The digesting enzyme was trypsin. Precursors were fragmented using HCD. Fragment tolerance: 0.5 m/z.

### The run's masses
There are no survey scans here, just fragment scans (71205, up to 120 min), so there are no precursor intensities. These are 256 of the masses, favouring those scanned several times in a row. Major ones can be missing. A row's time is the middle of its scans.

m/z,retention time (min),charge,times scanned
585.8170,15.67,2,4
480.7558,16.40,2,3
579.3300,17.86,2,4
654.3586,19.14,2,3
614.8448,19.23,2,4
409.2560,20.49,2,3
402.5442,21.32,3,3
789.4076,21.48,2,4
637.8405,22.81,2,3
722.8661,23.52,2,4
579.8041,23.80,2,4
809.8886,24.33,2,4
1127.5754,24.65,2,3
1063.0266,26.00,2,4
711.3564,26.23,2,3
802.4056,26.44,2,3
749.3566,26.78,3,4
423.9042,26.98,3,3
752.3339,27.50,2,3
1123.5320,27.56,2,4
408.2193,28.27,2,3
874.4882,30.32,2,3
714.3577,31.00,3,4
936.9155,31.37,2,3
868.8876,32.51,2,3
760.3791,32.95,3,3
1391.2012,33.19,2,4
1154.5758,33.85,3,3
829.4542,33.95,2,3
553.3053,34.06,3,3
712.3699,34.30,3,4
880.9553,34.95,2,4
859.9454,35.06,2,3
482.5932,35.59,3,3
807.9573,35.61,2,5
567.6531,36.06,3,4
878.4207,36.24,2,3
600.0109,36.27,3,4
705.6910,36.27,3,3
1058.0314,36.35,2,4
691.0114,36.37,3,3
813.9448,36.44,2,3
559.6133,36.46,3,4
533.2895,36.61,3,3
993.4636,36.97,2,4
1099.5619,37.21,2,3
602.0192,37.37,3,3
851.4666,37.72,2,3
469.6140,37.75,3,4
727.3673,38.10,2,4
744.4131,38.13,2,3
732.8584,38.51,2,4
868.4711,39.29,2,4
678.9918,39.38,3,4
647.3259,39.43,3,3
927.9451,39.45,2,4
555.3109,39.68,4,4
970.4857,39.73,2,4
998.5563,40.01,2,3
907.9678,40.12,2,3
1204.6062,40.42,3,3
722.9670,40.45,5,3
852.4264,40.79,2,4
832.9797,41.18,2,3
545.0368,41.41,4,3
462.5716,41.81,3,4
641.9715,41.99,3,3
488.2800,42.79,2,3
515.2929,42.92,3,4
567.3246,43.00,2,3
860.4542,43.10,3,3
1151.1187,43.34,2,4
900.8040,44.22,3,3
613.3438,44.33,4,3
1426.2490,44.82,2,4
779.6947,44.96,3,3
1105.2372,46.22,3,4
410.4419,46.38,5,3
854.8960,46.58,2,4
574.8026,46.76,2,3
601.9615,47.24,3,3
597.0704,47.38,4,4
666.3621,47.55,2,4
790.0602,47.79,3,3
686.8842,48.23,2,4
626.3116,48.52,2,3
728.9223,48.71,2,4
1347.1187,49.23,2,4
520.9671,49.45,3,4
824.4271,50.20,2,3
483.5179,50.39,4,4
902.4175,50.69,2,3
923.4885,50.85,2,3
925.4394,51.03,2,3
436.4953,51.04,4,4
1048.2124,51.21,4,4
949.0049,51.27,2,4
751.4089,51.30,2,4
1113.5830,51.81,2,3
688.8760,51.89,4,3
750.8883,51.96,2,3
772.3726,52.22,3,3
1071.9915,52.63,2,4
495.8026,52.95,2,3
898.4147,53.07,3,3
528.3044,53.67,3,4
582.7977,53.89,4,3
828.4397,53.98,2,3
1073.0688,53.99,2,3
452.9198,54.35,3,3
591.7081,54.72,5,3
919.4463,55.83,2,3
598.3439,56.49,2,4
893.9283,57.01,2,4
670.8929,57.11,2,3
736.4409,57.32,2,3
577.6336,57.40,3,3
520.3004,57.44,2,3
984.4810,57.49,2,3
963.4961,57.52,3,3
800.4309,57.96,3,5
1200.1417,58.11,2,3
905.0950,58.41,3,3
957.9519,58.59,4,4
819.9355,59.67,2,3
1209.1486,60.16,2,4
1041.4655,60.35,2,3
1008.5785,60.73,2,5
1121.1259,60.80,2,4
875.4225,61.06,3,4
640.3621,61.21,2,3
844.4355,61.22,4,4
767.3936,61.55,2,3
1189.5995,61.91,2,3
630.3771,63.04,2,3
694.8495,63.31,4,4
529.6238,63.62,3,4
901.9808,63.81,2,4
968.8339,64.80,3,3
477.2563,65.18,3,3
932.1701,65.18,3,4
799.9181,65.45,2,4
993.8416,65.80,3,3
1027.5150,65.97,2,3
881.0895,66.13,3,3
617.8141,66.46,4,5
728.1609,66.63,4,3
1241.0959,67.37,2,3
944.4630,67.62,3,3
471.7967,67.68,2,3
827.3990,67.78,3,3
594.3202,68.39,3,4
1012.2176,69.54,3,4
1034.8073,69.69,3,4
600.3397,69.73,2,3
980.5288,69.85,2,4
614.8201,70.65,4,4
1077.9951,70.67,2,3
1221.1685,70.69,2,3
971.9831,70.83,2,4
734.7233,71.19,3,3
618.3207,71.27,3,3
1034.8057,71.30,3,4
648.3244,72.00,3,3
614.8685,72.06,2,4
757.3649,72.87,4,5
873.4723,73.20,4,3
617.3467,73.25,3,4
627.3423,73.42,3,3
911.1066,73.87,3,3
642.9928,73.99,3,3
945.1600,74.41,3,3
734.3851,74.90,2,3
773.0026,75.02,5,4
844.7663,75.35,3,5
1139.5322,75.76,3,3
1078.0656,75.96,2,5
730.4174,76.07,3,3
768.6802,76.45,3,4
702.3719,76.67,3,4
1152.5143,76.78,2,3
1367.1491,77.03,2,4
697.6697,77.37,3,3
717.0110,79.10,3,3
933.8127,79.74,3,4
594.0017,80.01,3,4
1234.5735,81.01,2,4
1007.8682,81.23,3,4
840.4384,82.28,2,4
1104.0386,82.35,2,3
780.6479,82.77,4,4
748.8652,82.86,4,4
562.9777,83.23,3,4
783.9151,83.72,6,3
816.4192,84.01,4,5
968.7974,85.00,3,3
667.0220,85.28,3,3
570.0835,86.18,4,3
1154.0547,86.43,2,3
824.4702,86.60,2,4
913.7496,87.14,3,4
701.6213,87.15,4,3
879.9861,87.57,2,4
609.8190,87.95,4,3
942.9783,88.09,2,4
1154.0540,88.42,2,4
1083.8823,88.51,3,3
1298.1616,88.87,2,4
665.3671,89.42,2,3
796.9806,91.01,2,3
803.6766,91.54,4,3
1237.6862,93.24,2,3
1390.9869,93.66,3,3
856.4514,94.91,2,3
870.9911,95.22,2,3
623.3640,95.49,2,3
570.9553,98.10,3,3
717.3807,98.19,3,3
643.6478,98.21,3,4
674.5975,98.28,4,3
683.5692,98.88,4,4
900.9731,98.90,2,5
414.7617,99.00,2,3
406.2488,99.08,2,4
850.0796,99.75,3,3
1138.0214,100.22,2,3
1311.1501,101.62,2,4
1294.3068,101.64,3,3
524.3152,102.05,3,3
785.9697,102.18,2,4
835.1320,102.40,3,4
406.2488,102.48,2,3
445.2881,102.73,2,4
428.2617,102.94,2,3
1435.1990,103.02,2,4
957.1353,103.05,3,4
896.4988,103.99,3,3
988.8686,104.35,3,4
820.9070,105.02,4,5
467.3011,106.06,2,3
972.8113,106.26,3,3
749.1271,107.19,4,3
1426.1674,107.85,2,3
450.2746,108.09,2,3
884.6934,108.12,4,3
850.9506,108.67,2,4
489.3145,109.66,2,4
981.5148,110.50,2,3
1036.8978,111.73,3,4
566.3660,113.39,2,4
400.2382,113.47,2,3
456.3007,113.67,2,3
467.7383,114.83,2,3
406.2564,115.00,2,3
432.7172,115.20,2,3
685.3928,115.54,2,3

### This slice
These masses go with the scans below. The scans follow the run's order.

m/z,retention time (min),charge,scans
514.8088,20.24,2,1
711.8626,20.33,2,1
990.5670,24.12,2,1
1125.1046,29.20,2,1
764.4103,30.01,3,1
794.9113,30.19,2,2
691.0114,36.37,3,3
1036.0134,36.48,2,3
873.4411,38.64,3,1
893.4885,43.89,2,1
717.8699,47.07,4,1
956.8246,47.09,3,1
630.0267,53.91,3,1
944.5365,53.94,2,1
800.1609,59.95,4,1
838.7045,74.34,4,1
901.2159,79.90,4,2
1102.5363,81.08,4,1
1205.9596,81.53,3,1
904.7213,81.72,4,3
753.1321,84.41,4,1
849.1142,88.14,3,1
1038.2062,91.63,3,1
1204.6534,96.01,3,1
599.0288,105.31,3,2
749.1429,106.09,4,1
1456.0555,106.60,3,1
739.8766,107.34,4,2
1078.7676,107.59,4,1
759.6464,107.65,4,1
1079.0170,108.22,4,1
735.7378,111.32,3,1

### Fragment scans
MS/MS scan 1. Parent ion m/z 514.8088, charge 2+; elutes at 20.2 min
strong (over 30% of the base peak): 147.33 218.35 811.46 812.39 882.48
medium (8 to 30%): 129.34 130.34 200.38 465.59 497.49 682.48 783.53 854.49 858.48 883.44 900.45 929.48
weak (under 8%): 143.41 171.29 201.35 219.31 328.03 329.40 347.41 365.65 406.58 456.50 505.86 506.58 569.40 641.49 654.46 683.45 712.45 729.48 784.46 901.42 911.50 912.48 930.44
Interpreted peaks: {"y1": 147.33, "y2": 218.35, "y3": 347.41, "y6": 729.48, "y7": 858.48, "y8": 929.48, "y8^2+": 465.59, "b2": 171.29, "b5": 569.40, "b6": 682.48, "b7": 811.46, "b8": 882.48, "y1-H2O": 129.34, "y2-H2O": 200.38, "y6-NH3": 712.45, "y8-H2O": 911.50, "y8-NH3": 912.48, "a6": 654.46, "a7": 783.53, "a8": 854.49, "precursor-H2O^2+": 505.86, "b6 13C": 683.45, "b7 13C": 812.39, "b8 13C": 883.44, "y8 13C": 930.44}
Sequences that fit:
  VAERLLEAK	0.99

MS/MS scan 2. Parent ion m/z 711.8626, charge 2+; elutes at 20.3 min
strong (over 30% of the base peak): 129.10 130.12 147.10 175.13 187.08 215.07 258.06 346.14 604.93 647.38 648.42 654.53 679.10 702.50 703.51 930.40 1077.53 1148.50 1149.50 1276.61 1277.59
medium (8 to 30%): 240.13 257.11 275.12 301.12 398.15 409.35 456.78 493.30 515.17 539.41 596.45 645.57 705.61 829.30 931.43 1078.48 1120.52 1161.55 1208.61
Interpreted peaks: {"y1": 147.10, "y2": 275.12, "y4": 493.30, "y9": 1077.53, "y10": 1208.61, "y10^2+": 604.93, "y11^2+": 654.53, "b2": 215.07, "b7": 829.30, "b8": 930.40, "b10": 1148.50, "b11": 1276.61, "y1-H2O": 129.10, "y2-H2O": 257.11, "y2-NH3": 258.06, "y11-H2O^2+": 645.57, "a2": 187.08, "a10": 1120.52, "y3 or b3": 346.14, "y9^2+ or b9^2+": 539.41, "precursor-H2O^2+": 702.50, "b8 13C": 931.43, "y9 13C": 1078.48, "b10 13C": 1149.50}
Sequences that fit:
  DVMAQRQTFAQK	0.99

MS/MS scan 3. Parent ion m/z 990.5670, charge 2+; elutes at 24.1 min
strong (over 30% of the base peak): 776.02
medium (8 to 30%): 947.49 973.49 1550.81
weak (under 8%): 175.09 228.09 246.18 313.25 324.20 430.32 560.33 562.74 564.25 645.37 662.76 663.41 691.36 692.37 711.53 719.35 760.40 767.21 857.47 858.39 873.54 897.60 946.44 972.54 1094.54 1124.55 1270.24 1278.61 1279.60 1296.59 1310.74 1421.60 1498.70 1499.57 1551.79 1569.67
Interpreted peaks: none
Sequences that fit: no peptide assigned

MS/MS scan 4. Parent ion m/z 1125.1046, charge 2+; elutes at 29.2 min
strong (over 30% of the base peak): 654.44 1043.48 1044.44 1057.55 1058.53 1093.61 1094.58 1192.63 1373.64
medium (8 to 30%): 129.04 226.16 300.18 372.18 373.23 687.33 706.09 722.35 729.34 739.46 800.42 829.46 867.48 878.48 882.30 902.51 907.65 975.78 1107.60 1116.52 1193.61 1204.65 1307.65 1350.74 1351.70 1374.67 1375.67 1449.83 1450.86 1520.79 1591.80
Interpreted peaks: {"y3": 372.18, "y7": 739.46, "y8": 867.48, "y10": 1093.61, "y12": 1350.74, "y13": 1449.83, "y14": 1520.79, "y15": 1591.80, "y19^2+": 975.78, "b3": 300.18, "b8": 729.34, "b9": 800.42, "y1-H2O": 129.04, "y7-NH3": 722.35, "y11-NH3": 1204.65, "y13 13C": 1450.86}
Sequences that fit:
  GEILGGMAAVEQPEKPAAQPKK	0.90

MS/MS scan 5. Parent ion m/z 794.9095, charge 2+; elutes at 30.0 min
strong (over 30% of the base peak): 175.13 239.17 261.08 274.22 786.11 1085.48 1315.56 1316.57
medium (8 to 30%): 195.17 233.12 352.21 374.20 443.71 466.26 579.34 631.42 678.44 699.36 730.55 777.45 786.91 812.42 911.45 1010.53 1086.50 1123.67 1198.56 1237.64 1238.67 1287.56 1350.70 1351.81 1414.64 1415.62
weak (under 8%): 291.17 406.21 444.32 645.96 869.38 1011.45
Interpreted peaks: {"y1": 175.13, "y2": 274.22, "y5": 631.42, "y7^2+": 443.71, "y12^2+": 730.55, "b2": 261.08, "b3": 374.20, "b11": 1315.56, "b12": 1414.64, "y7-NH3": 869.38, "y10-NH3": 1198.56, "a2": 233.12, "precursor-H2O^2+": 786.11, "b11 13C": 1316.57, "b12 13C": 1415.62}
Sequences that fit:
  EMIISEVRNNEVR	0.99

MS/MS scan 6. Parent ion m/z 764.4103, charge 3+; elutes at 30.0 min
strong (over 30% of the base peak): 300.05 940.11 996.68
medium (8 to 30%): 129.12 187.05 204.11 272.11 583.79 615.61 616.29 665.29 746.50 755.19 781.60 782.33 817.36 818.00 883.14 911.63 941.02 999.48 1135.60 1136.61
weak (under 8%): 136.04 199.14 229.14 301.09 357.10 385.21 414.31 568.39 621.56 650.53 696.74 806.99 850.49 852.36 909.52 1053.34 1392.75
Against scan 4, this peptide measures about 42.01 Da heavier. Shared peaks include scan 4's b3. Moved by the same mass: scan 4's y3 to 414.31, y7 to 781.60, y8 to 909.52, y10 to 1135.60, y12 to 1392.75.
Interpreted peaks: {"y3": 414.31, "y7": 781.60, "y8": 909.52, "y10": 1135.60, "y10^2+": 568.39, "y12": 1392.75, "y13^2+": 746.50, "y15^2+": 817.36, "y16^2+": 883.14, "y17^2+": 911.63, "y18^2+": 940.11, "y19^2+": 996.68, "y20^2+": 1053.34, "b2": 187.05, "b3": 300.05, "y1-H2O": 129.12, "a3": 272.11, "a4": 385.21, "b9-H2O or y14^2+": 782.33, "y10 13C": 1136.61}
Sequences that fit:
  GEILGGMAAVEQPEKPAAQPK(ac)K	0.75
  GEILGGMAAVEQPEK(ac)PAAQPKK	0.05
The fragments leave the site open.

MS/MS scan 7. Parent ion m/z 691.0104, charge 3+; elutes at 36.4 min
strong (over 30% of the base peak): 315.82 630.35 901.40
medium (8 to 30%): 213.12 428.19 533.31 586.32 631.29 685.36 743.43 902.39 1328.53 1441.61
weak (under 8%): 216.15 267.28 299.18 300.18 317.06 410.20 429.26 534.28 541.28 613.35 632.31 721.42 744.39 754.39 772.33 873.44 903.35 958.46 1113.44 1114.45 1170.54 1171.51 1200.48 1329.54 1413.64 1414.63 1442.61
Interpreted peaks: {"y5": 533.31, "y5^2+": 267.28, "y6": 630.35, "y6^2+": 315.82, "y7": 743.43, "y9": 958.46, "y11": 1170.54, "b5": 586.32, "b6": 685.36, "b7": 772.33, "b8": 901.40, "b10": 1113.44, "b11": 1200.48, "b12": 1328.53, "b13": 1441.61, "b13^2+": 721.42, "y6-NH3": 613.35, "b7-H2O": 754.39, "a8": 873.44, "y5 13C": 534.28, "y6 13C": 631.29, "b8 13C": 902.39, "b10 13C": 1114.45, "y11 13C": 1171.51, "b12 13C": 1329.54, "b13 13C": 1442.61}
Sequences that fit:
  RDVNTVSEPDSQIPPGFRG	0.99

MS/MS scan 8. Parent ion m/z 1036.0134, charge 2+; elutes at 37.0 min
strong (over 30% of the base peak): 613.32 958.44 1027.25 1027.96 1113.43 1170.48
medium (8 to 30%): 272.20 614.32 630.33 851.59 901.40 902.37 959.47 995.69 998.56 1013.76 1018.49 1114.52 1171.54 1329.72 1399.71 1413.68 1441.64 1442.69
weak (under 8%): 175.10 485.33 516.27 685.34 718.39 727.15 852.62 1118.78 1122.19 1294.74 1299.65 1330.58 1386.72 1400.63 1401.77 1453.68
The same neutral mass as scan 7, at another charge. Shared peaks include scan 7's b6, b8, b10, b13, y6, y9 and y11.
Interpreted peaks: {"y6": 630.33, "y9": 958.44, "y11": 1170.48, "y12": 1299.65, "y13": 1386.72, "b2": 272.20, "b4": 485.33, "b6": 685.34, "b8": 901.40, "b10": 1113.43, "b13": 1441.64, "y5-NH3": 516.27, "y6-NH3": 613.32, "a13": 1413.68, "b9 or b18^2+": 998.56, "precursor-H2O^2+": 1027.25, "precursor-NH3^2+": 1027.96, "y6-NH3 13C": 614.32, "b8 13C": 902.37, "y9 13C": 959.47, "b10 13C": 1114.52, "y11 13C": 1171.54, "b13 13C": 1442.69}
Sequences that fit:
  RDVNTVSEPDSQIPPGFRG	0.90

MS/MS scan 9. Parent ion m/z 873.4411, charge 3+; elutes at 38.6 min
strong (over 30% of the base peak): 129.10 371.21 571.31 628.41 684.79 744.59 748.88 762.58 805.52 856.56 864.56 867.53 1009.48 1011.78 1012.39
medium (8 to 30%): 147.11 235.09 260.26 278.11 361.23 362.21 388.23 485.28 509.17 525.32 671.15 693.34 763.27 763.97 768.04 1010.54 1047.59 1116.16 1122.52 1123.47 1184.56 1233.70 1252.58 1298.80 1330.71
Interpreted peaks: {"y1": 147.11, "y4": 388.23, "y5": 525.32, "y10": 1009.48, "y11": 1122.52, "b3": 371.21, "b4": 485.28, "b8": 1012.39, "b9^2+": 571.31, "b10^2+": 628.41, "b11^2+": 684.79, "b12^2+": 748.88, "b13^2+": 805.52, "b17^2+": 1011.78, "b18^2+": 1047.59, "b19^2+": 1116.16, "b19^3+": 744.59, "b20^3+": 768.04, "y12-NH3": 1233.70, "b9-H2O": 1123.47, "precursor-H2O^3+": 867.53, "y10 13C": 1010.54}
Sequences that fit:
  VRN(deam)NEFNHENLQLGINEAHALGK	0.55
  VRNN(deam)EFNHENLQLGINEAHALGK	0.30
The fragments leave the site open.

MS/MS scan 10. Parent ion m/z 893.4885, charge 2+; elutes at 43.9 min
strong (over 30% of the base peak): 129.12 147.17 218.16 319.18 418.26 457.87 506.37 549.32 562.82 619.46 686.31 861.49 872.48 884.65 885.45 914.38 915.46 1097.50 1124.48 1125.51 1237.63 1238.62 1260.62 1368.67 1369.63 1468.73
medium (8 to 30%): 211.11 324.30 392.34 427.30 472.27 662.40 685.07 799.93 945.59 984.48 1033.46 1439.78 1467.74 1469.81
Interpreted peaks: {"y1": 147.17, "y2": 218.16, "y3": 319.18, "y4": 418.26, "y5": 549.32, "y6": 662.40, "y8": 872.48, "b6": 686.31, "b8": 914.38, "b8^2+": 457.87, "b9^2+": 506.37, "b10": 1124.48, "b10^2+": 562.82, "b11": 1237.63, "b11^2+": 619.46, "b12": 1368.67, "b12^2+": 685.07, "b13": 1467.74, "y1-H2O": 129.12, "a13": 1439.78, "precursor-H2O^2+": 884.65, "precursor-NH3^2+": 885.45, "b8 13C": 915.46, "b10 13C": 1125.51, "b11 13C": 1238.62}
Sequences that fit:
  LRSQSNPMPIIMVTAK	0.99

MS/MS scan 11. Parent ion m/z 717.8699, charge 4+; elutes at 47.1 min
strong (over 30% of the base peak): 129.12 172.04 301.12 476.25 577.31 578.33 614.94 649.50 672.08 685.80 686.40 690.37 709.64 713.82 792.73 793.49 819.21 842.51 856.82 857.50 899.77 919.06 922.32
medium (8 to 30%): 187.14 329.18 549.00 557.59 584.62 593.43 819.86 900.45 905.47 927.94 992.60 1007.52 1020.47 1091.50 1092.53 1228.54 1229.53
Interpreted peaks: {"y3": 329.18, "y4": 476.25, "y5": 577.31, "y6": 690.37, "y8": 905.47, "y9": 1020.47, "y10": 1091.50, "y11": 1228.54, "y11^2+": 614.94, "y15^2+": 842.51, "y18^2+": 992.60, "y22^3+": 819.21, "y23^3+": 856.82, "y24^3+": 899.77, "y25^3+": 919.06, "b2": 172.04, "b3": 301.12, "b10^2+": 557.59, "b10-H2O^2+": 549.00, "b11^2+ or b16^3+": 593.43, "y5 13C": 578.33, "y10 13C": 1092.53, "y11 13C": 1229.53}
Sequences that fit:
  NGELTRTLNDAVEVKHADNTLTFGPR	0.99

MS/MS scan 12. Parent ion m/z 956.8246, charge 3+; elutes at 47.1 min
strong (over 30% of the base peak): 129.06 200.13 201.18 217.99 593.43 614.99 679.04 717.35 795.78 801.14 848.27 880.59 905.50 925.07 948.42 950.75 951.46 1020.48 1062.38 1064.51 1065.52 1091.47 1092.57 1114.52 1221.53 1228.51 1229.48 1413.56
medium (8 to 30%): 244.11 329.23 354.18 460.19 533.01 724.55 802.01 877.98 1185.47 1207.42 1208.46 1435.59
Same neutral mass as scan 11, in a different charge state and at about the same time. Recurring here: scan 11's y3, y8, y9, y10, y11 and y11^2+.
Interpreted peaks: {"y3": 329.23, "y8": 905.50, "y9": 1020.48, "y10": 1091.47, "y11": 1228.51, "y11^2+": 614.99, "y12^2+": 679.04, "y16^2+": 877.98, "b10": 1114.52, "b11": 1185.47, "b13": 1413.56, "b17^2+": 925.07, "b16-H2O^2+": 880.59, "b11^2+ or b16^3+": 593.43, "precursor-H2O^3+": 950.75, "y10 13C": 1092.57, "y11 13C": 1229.48}
Sequences that fit:
  NGELTRTLNDAVEVKHADNTLTFGPR	0.90

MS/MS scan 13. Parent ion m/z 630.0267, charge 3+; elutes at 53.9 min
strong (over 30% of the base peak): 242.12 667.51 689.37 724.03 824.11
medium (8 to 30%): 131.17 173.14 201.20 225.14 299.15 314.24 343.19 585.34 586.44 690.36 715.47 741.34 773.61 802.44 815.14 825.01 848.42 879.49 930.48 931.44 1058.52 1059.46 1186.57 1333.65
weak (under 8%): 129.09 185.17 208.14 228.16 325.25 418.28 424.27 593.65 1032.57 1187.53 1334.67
Interpreted peaks: {"y3": 418.28, "y6": 689.37, "y7": 802.44, "y8": 930.48, "y9": 1058.52, "y10": 1186.57, "y10^2+": 593.65, "y11": 1333.65, "y11^2+": 667.51, "y12^2+": 724.03, "y13^2+": 773.61, "y14^2+": 824.11, "b2": 242.12, "b3": 343.19, "y1-H2O": 129.09, "y14-H2O^2+": 815.14, "b2-NH3": 225.14, "b3-H2O": 325.25, "b4-H2O": 424.27, "y6 13C": 690.36, "y8 13C": 931.44, "y9 13C": 1059.46, "y10 13C": 1187.53, "y11 13C": 1334.67}
Sequences that fit:
  LQTVLFQQQLGTLRDK	0.99

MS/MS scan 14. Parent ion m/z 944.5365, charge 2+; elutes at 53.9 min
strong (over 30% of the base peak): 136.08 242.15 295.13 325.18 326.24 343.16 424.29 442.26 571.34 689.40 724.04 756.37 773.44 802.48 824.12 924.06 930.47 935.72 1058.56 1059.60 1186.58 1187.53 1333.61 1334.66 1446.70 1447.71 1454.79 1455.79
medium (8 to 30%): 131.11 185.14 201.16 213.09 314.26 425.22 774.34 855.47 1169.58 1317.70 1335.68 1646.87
The same neutral mass as scan 13, at another charge and at about the same time. The peaks in common include that scan's y7, y8, y9, y10, y11, y12^2+, y13^2+ and y14^2+.
Interpreted peaks: {"y6": 689.40, "y7": 802.48, "y8": 930.47, "y9": 1058.56, "y10": 1186.58, "y11": 1333.61, "y12": 1446.70, "y12^2+": 724.04, "y13^2+": 773.44, "y14": 1646.87, "y14^2+": 824.12, "b2": 242.15, "b3": 343.16, "b4": 442.26, "y10-NH3": 1169.58, "b3-H2O": 325.18, "b4-H2O": 424.29, "precursor-H2O^2+": 935.72, "y9 13C": 1059.60, "y10 13C": 1187.53, "y11 13C": 1334.66}
Sequences that fit:
  LQTVLFQQQLGTLRDK	0.99

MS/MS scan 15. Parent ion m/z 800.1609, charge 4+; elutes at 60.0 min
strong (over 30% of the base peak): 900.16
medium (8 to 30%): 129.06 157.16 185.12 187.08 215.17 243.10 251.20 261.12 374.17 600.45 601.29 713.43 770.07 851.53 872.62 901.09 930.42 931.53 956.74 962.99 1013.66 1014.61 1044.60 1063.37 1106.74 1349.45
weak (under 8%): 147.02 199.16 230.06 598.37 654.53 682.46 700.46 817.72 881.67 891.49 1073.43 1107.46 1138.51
Interpreted peaks: {"y1": 147.02, "y3": 374.17, "y10": 1138.51, "y13^2+": 713.43, "y14^2+": 770.07, "y15^2+": 851.53, "y16^2+": 900.16, "y16^3+": 600.45, "y17^2+": 956.74, "y18^2+": 1013.66, "y19^2+": 1063.37, "b2": 243.10, "b10": 1073.43, "b13^2+": 700.46, "y1-H2O": 129.06, "b21-H2O^2+": 1107.46, "a2": 215.17, "a9": 930.42}
Sequences that fit:
  IELSSAQQTDVNLPYITADATGPK(ac)HMNIK	0.35

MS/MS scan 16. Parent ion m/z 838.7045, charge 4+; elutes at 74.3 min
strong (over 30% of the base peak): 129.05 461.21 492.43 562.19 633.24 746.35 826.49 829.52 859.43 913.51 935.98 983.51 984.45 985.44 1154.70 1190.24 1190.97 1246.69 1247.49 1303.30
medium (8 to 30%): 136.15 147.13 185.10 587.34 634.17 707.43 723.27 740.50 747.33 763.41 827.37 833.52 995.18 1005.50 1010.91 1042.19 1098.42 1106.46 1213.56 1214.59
Interpreted peaks: {"y1": 147.13, "b7": 723.27, "b21^2+": 1213.56, "y1-H2O": 129.05, "immonium Y": 136.15}
Sequences that fit:
  LLGLNDPLIQISSFDRPNIRYMLMEKFK	0.35

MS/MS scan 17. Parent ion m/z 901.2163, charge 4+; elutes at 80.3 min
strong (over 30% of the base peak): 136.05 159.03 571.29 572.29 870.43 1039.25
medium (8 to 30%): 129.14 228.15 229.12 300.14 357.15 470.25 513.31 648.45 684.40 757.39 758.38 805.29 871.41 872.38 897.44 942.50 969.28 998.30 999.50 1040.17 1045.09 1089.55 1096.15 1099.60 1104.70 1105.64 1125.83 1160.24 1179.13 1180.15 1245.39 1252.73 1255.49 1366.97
Interpreted peaks: {"y5": 513.31, "y7": 757.39, "y8": 871.41, "y9": 942.50, "y10": 1089.55, "y17^2+": 969.28, "y20^2+": 1104.70, "y28^3+": 1045.09, "y30^3+": 1125.83, "b2": 129.14, "b3": 228.15, "b4": 357.15, "b5": 470.25, "b12^2+": 648.45, "b17^2+ or b9-H2O": 897.44, "immonium Y": 136.05, "y8 13C": 872.38}
Sequences that fit:
  GAVEIIFKGHQDVEAAQAEYVEKFANPFPAAVR	0.90

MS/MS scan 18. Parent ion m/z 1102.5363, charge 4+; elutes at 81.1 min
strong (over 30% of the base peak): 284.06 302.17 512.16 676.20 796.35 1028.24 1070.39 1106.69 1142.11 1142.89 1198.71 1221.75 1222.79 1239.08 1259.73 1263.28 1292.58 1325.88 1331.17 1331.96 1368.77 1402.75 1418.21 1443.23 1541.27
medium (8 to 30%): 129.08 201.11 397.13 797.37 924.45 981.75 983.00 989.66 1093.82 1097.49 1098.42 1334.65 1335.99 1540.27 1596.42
Interpreted peaks: {"y5": 676.20, "y7": 924.45, "y15^2+": 981.75, "y18^2+": 1142.11, "y19^2+": 1198.71, "y20^2+": 1263.28, "y25^2+": 1540.27, "y33^3+": 1292.58, "b2": 201.11, "b3": 302.17, "b13": 1325.88, "b3-H2O": 284.06, "b4-H2O": 397.13, "b5-H2O": 512.16, "b8-H2O": 796.35, "y17^2+ or y27-H2O^3+": 1106.69}
Sequences that fit:
  EATIDVNALAAKQPVTEQEIASYYEQNKNNFM(ox)TPEQFR via the M+3 peak	0.85

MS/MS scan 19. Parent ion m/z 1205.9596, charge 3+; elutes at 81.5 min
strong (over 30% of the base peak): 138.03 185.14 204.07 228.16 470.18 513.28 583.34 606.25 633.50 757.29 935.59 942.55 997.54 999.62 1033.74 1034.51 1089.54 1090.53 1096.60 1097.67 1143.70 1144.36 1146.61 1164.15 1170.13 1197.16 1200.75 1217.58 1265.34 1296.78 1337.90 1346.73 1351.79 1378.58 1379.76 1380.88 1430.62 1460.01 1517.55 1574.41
Interpreted peaks: {"y5": 513.28, "y7": 757.29, "y9": 942.55, "y10": 1089.54, "y11": 1217.58, "y25^2+": 1379.76, "y27^2+": 1517.55, "b3": 228.16, "b5": 470.18, "b6": 583.34, "b19^2+": 997.54, "b24^2+": 1337.90, "b26^2+": 1430.62}
Sequences that fit:
  GAVEIIFKGHQDVEAAQAEYVE(me)KFANPFPAAVR	0.10
  GAVEIIFKGHQD(me)VEAAQAEYVEKFANPFPAAVR	0.10
  GAVEIIFKGHQDVE(me)AAQAEYVEKFANPFPAAVR	0.05
  GAVEIIFKGHQDVEAAQAE(me)YVEKFANPFPAAVR	0.05
The fragments leave the site open.

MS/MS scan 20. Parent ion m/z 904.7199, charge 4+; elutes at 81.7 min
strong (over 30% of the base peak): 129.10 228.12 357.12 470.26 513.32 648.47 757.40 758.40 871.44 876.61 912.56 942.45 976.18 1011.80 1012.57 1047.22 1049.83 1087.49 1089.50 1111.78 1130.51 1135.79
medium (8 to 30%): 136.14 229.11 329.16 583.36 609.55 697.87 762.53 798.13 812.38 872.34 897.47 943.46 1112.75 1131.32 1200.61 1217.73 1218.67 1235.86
Relative to scan 17, this peptide measures about 14.01 Da heavier. The peaks in common include scan 17's b4, b5, b12^2+, y5, y7, y8, y9 and y10. Shifted by that mass, divided by the ion's charge: scan 17's y17^2+ to 976.18, y20^2+ to 1111.78, y28^3+ to 1049.83, y30^3+ to 1130.51.
Interpreted peaks: {"y5": 513.32, "y7": 757.40, "y8": 871.44, "y9": 942.45, "y10": 1089.50, "y11": 1217.73, "y11^2+": 609.55, "y15^2+": 876.61, "y17^2+": 976.18, "y19^2+": 1047.22, "y20^2+": 1111.78, "y28^3+": 1049.83, "y29^3+": 1087.49, "y30^3+": 1130.51, "b2": 129.10, "b3": 228.12, "b4": 357.12, "b5": 470.26, "b6": 583.36, "b12^2+": 648.47, "b13^2+": 697.87, "b14^2+": 762.53, "b15^2+": 798.13, "a4": 329.16, "b17^2+ or b9-H2O": 897.47, "y18^2+ or y27^3+": 1011.80, "immonium Y": 136.14, "y7 13C": 758.40, "y8 13C": 872.34, "y9 13C": 943.46}
Sequences that fit:
  GAVEIIFKGHQDVEAAQAEYVE(me)KFANPFPAAVR	0.50
  GAVEIIFKGHQDVEAAQAE(me)YVEKFANPFPAAVR	0.35
The fragments leave the site open.

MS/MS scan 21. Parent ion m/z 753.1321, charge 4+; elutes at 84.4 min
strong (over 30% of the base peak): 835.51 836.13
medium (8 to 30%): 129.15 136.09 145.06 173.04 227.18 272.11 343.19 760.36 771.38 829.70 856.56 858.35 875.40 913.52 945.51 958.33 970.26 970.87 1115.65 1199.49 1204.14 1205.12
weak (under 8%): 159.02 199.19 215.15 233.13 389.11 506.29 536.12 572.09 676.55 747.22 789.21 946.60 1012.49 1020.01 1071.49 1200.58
Interpreted peaks: {"y6": 760.36, "y7": 875.40, "y13^2+": 789.21, "y15^2+": 913.52, "y16^2+": 970.87, "y17^2+": 1020.01, "y19^3+": 747.22, "y21^2+": 1204.14, "y22^3+": 835.51, "b2": 173.04, "b3": 272.11, "b4": 343.19, "b5": 506.29, "b8": 771.38, "b9": 858.35, "a2": 145.06, "immonium Y": 136.09, "immonium W": 159.02}
Sequences that fit:
  TAVAYPPASLVNTFGEWMAKN(deam)DKTQLR	0.75
  TAVAYPPASLVNTFGEWMAKNDKTQ(deam)LR	0.10
  TAVAYPPASLVNTFGEWMAKNDKTQLR(cit)	0.05
The fragments leave the site open.

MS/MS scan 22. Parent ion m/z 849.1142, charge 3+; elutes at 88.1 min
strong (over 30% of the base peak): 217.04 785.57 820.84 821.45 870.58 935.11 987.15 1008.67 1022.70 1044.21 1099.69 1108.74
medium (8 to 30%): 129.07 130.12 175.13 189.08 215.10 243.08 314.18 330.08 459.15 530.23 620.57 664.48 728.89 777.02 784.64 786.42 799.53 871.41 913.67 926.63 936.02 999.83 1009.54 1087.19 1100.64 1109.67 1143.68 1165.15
Interpreted peaks: {"y1": 175.13, "y11^2+": 664.48, "y12^2+": 728.89, "y13^2+": 785.57, "y14^2+": 820.84, "y15^2+": 870.58, "y16^2+": 935.11, "y17^2+": 1008.67, "y18^2+": 1044.21, "y19^2+": 1108.74, "y20^2+": 1165.15, "b2": 217.04, "b3": 330.08, "b4": 459.15, "b5": 530.23, "y19-H2O^2+": 1099.69, "a2": 189.08}
Sequences that fit:
  SELEAFEVALENVRPTVEVK(carb)SR	0.55

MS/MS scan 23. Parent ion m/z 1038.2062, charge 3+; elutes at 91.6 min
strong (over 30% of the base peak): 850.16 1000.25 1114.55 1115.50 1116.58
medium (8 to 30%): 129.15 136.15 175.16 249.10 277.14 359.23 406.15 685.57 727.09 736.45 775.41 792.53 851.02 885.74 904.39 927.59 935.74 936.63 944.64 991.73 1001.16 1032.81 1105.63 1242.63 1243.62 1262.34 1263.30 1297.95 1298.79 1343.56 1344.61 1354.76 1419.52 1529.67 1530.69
Interpreted peaks: {"y1": 175.16, "y3": 359.23, "y7": 775.41, "y10": 1114.55, "y11": 1242.63, "y12": 1343.56, "y14": 1529.67, "y23^2+": 1262.34, "y24^2+": 1297.95, "b2": 277.14, "b3": 406.15, "b12^2+": 685.57, "b14^2+": 792.53, "b15^2+": 850.16, "b16^2+": 885.74, "b18^2+": 1000.25, "a2": 249.10, "b8 or y8": 904.39, "immonium Y": 136.15, "y10 13C": 1115.50, "y12 13C": 1344.61, "y14 13C": 1530.69}
Sequences that fit:
  YLELAAQDKSIHTIDATQPLEAVMDAIR	0.99

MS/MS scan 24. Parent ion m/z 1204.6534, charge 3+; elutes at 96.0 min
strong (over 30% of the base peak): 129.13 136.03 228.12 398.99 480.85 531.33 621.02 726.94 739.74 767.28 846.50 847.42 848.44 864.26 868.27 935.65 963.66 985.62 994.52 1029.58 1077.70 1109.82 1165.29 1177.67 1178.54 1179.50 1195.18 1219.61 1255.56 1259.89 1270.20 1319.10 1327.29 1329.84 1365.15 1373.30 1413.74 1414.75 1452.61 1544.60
Interpreted peaks: none
Sequences that fit: no reliable match

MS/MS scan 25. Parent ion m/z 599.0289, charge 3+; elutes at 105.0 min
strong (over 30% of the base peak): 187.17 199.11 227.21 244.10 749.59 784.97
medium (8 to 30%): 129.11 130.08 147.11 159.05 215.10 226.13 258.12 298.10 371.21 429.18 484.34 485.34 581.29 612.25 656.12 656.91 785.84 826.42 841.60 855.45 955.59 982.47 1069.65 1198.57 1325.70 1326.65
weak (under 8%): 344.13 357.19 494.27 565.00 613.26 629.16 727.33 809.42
Interpreted peaks: {"y1": 147.11, "y2": 244.10, "y3": 357.19, "y7": 727.33, "y8": 855.45, "y10": 1069.65, "y11": 1198.57, "y13^2+": 749.59, "y14^2+": 784.97, "y15^2+": 841.60, "b2": 227.21, "b3": 298.10, "b4": 484.34, "y1-H2O": 129.11, "y2-H2O": 226.13, "b7-H2O": 809.42, "a2": 199.11, "y6 or y12^2+": 656.12, "immonium W": 159.05}
Sequences that fit:
  LLAWLETLKAELGIPK	0.99

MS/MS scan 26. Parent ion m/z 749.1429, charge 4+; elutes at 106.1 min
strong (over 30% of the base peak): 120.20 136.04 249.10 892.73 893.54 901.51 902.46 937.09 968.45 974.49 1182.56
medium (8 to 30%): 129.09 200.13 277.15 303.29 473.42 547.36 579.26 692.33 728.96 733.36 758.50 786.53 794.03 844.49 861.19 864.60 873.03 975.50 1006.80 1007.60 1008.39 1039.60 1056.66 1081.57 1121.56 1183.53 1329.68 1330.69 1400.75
Interpreted peaks: {"y2": 303.29, "y4": 579.26, "y5": 692.33, "y7": 968.45, "y8": 1081.57, "y9": 1182.56, "y10": 1329.68, "y11": 1400.75, "y12^2+": 758.50, "y13^2+": 794.03, "y14^2+": 844.49, "y15^2+": 873.03, "y16^2+": 901.51, "y17^2+": 937.09, "b2": 277.15, "b6": 733.36, "b9": 974.49, "b10": 1121.56, "y1-H2O": 129.09, "a2": 249.10, "immonium F": 120.20, "immonium Y": 136.04, "b9 13C": 975.50, "y9 13C": 1183.53, "y10 13C": 1330.69}
Sequences that fit:
  LYNDKVIAGFAGGTADAFTLFELFERK	0.99

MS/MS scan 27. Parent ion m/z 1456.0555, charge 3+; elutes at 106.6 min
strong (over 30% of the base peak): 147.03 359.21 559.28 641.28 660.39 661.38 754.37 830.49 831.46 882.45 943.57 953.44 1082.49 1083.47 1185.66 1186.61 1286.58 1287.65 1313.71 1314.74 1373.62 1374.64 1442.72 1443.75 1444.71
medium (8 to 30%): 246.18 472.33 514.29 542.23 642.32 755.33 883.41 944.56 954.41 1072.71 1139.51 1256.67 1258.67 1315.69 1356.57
Interpreted peaks: {"y1": 147.03, "y2": 246.18, "y3": 359.21, "y4": 472.33, "y5": 559.28, "y6": 660.39, "y8": 830.49, "y9": 943.57, "y11": 1185.66, "y12": 1256.67, "y13": 1313.71, "y14": 1442.72, "b4": 542.23, "b5": 641.28, "b6": 754.37, "b7": 882.45, "b8": 953.44, "b9": 1082.49, "b10": 1139.51, "b11": 1286.58, "b12": 1373.62, "b12-NH3": 1356.57, "a4": 514.29, "a11": 1258.67, "y6 13C": 661.38, "b6 13C": 755.33, "y8 13C": 831.46, "b7 13C": 883.41, "y9 13C": 944.56, "b8 13C": 954.41, "b9 13C": 1083.47, "y11 13C": 1186.61, "b11 13C": 1287.65, "y13 13C": 1314.74, "b12 13C": 1374.64, "y14 13C": 1443.75}
Sequences that fit:
  IYQHVLQAEGFSPSDTVFFDDNADNIEGANQLGITSILVK	0.99

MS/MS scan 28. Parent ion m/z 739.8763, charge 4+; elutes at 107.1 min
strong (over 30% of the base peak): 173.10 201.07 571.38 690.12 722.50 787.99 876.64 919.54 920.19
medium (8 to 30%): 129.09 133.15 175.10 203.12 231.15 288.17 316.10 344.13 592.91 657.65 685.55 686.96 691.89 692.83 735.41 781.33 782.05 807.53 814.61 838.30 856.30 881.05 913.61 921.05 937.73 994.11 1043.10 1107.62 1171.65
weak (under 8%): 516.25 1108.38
Interpreted peaks: {"y1": 175.10, "y2": 288.17, "y10^2+": 592.91, "y12^2+": 686.96, "y13^2+": 722.50, "y14^2+": 787.99, "y15^2+": 856.30, "y15^3+": 571.38, "y19^2+": 1107.62, "y20^2+": 1171.65, "y21^3+": 814.61, "y22^3+": 838.30, "y23^3+": 876.64, "y24^3+": 919.54, "b2": 201.07, "b5": 516.25, "b12^2+": 691.89, "a2": 173.10, "y18^2+ or b19^2+": 1043.10, "precursor-H2O^4+": 735.41}
Sequences that fit:
  TVEDAVKEMLEHMASTLAQGERIEIR	0.99

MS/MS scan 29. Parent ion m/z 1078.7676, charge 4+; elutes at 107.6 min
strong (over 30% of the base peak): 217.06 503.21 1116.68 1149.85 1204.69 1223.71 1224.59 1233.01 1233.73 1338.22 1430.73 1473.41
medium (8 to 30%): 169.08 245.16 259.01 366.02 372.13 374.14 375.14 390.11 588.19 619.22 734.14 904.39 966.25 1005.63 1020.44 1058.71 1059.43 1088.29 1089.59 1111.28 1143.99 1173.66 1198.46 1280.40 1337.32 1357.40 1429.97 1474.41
Interpreted peaks: {"y5": 619.22, "y6": 734.14, "y8": 904.39, "y17^2+": 966.25, "y19^2+": 1059.43, "y20^2+": 1116.68, "y22^2+": 1223.71, "y23^2+": 1280.40, "y24^2+": 1337.32, "y27^2+": 1473.41, "y28^3+": 1020.44, "y31^3+": 1111.28, "y32^3+": 1149.85, "y34^3+": 1233.01, "b2": 245.16, "b3": 374.14, "b4": 503.21, "b20-H2O^2+": 1089.59, "a2": 217.06, "a5": 588.19, "y26^2+ or b26^2+": 1429.97}
Sequences that fit:
  LMEEISYDASDLSGQNITIDADYVSKHLDALVADEDLSR	0.99

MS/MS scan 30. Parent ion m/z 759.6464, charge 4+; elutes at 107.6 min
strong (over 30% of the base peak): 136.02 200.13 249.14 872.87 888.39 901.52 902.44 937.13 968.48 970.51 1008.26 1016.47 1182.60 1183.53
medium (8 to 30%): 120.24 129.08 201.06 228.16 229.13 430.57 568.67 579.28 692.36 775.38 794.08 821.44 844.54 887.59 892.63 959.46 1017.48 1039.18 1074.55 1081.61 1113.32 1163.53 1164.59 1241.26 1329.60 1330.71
Interpreted peaks: {"y4": 579.28, "y5": 692.36, "y6": 821.44, "y7": 968.48, "y8": 1081.61, "y9": 1182.60, "y10": 1329.60, "y13^2+": 794.08, "y14^2+": 844.54, "y15^2+": 872.87, "y16^2+": 901.52, "y17^2+": 937.13, "y19^2+": 1039.18, "y20^2+": 1074.55, "b6": 775.38, "b7": 888.39, "b8": 959.46, "b9": 1016.47, "b10": 1163.53, "y1-H2O": 129.08, "y16-H2O^2+": 892.63, "immonium Y": 136.02, "b9 13C": 1017.48, "y10 13C": 1330.71}
Sequences that fit:
  (ac)-LYNDKVIAGFAGGTADAFTLFELFERK	0.40
  LYNDK(ac)VIAGFAGGTADAFTLFELFERK	0.15
The fragments leave the site open.

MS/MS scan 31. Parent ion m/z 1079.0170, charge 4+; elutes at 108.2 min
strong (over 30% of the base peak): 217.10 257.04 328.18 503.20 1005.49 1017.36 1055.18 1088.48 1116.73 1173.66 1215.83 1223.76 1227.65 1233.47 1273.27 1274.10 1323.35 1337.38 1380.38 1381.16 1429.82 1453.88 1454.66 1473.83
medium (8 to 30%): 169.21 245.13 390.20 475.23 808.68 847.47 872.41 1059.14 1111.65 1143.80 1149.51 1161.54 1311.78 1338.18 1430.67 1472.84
Interpreted peaks: {"y9": 1017.36, "y10": 1088.48, "y13": 1453.88, "y19^2+": 1059.14, "y20^2+": 1116.73, "y22^2+": 1223.76, "y24^2+": 1337.38, "y26^2+": 1429.82, "y32^3+": 1149.51, "b2": 245.13, "b4": 503.20, "b23^2+": 1273.27, "b38^3+": 1380.38, "y32-H2O^3+": 1143.80, "a2": 217.10, "a4": 475.23, "y31^3+ or a10": 1111.65}
Sequences that fit:
  LMEEISYDASDLSGQNITIDADYVSKHLDALVADEDLSR via the M+1 peak	0.85

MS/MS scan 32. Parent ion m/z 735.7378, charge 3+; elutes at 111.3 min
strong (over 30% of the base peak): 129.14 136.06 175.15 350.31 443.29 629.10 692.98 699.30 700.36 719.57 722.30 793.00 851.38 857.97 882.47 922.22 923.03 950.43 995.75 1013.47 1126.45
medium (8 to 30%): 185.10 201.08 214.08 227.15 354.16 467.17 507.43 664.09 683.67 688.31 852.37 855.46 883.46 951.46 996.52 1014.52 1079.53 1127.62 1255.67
Interpreted peaks: {"y1": 175.15, "y6": 722.30, "y7": 851.38, "y8": 950.43, "y9": 1079.53, "b2": 201.08, "b8": 882.47, "b9": 1013.47, "b9^2+": 507.43, "b11": 1255.67, "immonium Y": 136.06, "b8 13C": 883.46, "y8 13C": 951.46, "b9 13C": 1014.52}
Sequences that fit:
  TVVREAIIMLEVEGYVEVR	0.99

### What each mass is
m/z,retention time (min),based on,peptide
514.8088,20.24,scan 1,VAERLLEAK
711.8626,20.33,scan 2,DVMAQRQTFAQK
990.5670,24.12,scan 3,no label
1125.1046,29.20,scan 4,GEILGGMAAVEQPEKPAAQPKK
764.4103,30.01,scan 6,GEILGGMAAVEQPEKPAAQPK(ac)K (uncertain)
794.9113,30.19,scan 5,EMIISEVRNNEVR
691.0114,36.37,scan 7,RDVNTVSEPDSQIPPGFRG
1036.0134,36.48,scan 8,RDVNTVSEPDSQIPPGFRG
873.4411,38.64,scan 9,VRN(deam)NEFNHENLQLGINEAHALGK (site uncertain)
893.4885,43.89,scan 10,LRSQSNPMPIIMVTAK
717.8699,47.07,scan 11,NGELTRTLNDAVEVKHADNTLTFGPR
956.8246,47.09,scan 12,NGELTRTLNDAVEVKHADNTLTFGPR
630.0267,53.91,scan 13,LQTVLFQQQLGTLRDK
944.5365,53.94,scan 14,LQTVLFQQQLGTLRDK
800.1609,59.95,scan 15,IELSSAQQTDVNLPYITADATGPK(ac)HMNIK (only a guess)
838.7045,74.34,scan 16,LLGLNDPLIQISSFDRPNIRYMLMEKFK (only a guess)
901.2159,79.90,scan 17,GAVEIIFKGHQDVEAAQAEYVEKFANPFPAAVR
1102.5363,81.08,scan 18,EATIDVNALAAKQPVTEQEIASYYEQNKNNFM(ox)TPEQFR via the M+3 peak
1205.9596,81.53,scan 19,GAVEIIFKGHQDVEAAQAEYVE(me)KFANPFPAAVR (only a guess)
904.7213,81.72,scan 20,GAVEIIFKGHQDVEAAQAEYVE(me)KFANPFPAAVR (site uncertain)
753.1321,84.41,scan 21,TAVAYPPASLVNTFGEWMAKN(deam)DKTQLR (site uncertain)
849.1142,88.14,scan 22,SELEAFEVALENVRPTVEVK(carb)SR (uncertain)
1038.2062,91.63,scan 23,YLELAAQDKSIHTIDATQPLEAVMDAIR
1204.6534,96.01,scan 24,no label
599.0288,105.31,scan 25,LLAWLETLKAELGIPK
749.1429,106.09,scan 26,LYNDKVIAGFAGGTADAFTLFELFERK
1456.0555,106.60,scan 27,IYQHVLQAEGFSPSDTVFFDDNADNIEGANQLGITSILVK
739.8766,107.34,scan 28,TVEDAVKEMLEHMASTLAQGERIEIR
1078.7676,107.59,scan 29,LMEEISYDASDLSGQNITIDADYVSKHLDALVADEDLSR
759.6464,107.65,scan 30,(ac)-LYNDKVIAGFAGGTADAFTLFELFERK (only a guess)
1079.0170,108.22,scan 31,LMEEISYDASDLSGQNITIDADYVSKHLDALVADEDLSR via the M+1 peak
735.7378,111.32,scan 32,TVVREAIIMLEVEGYVEVR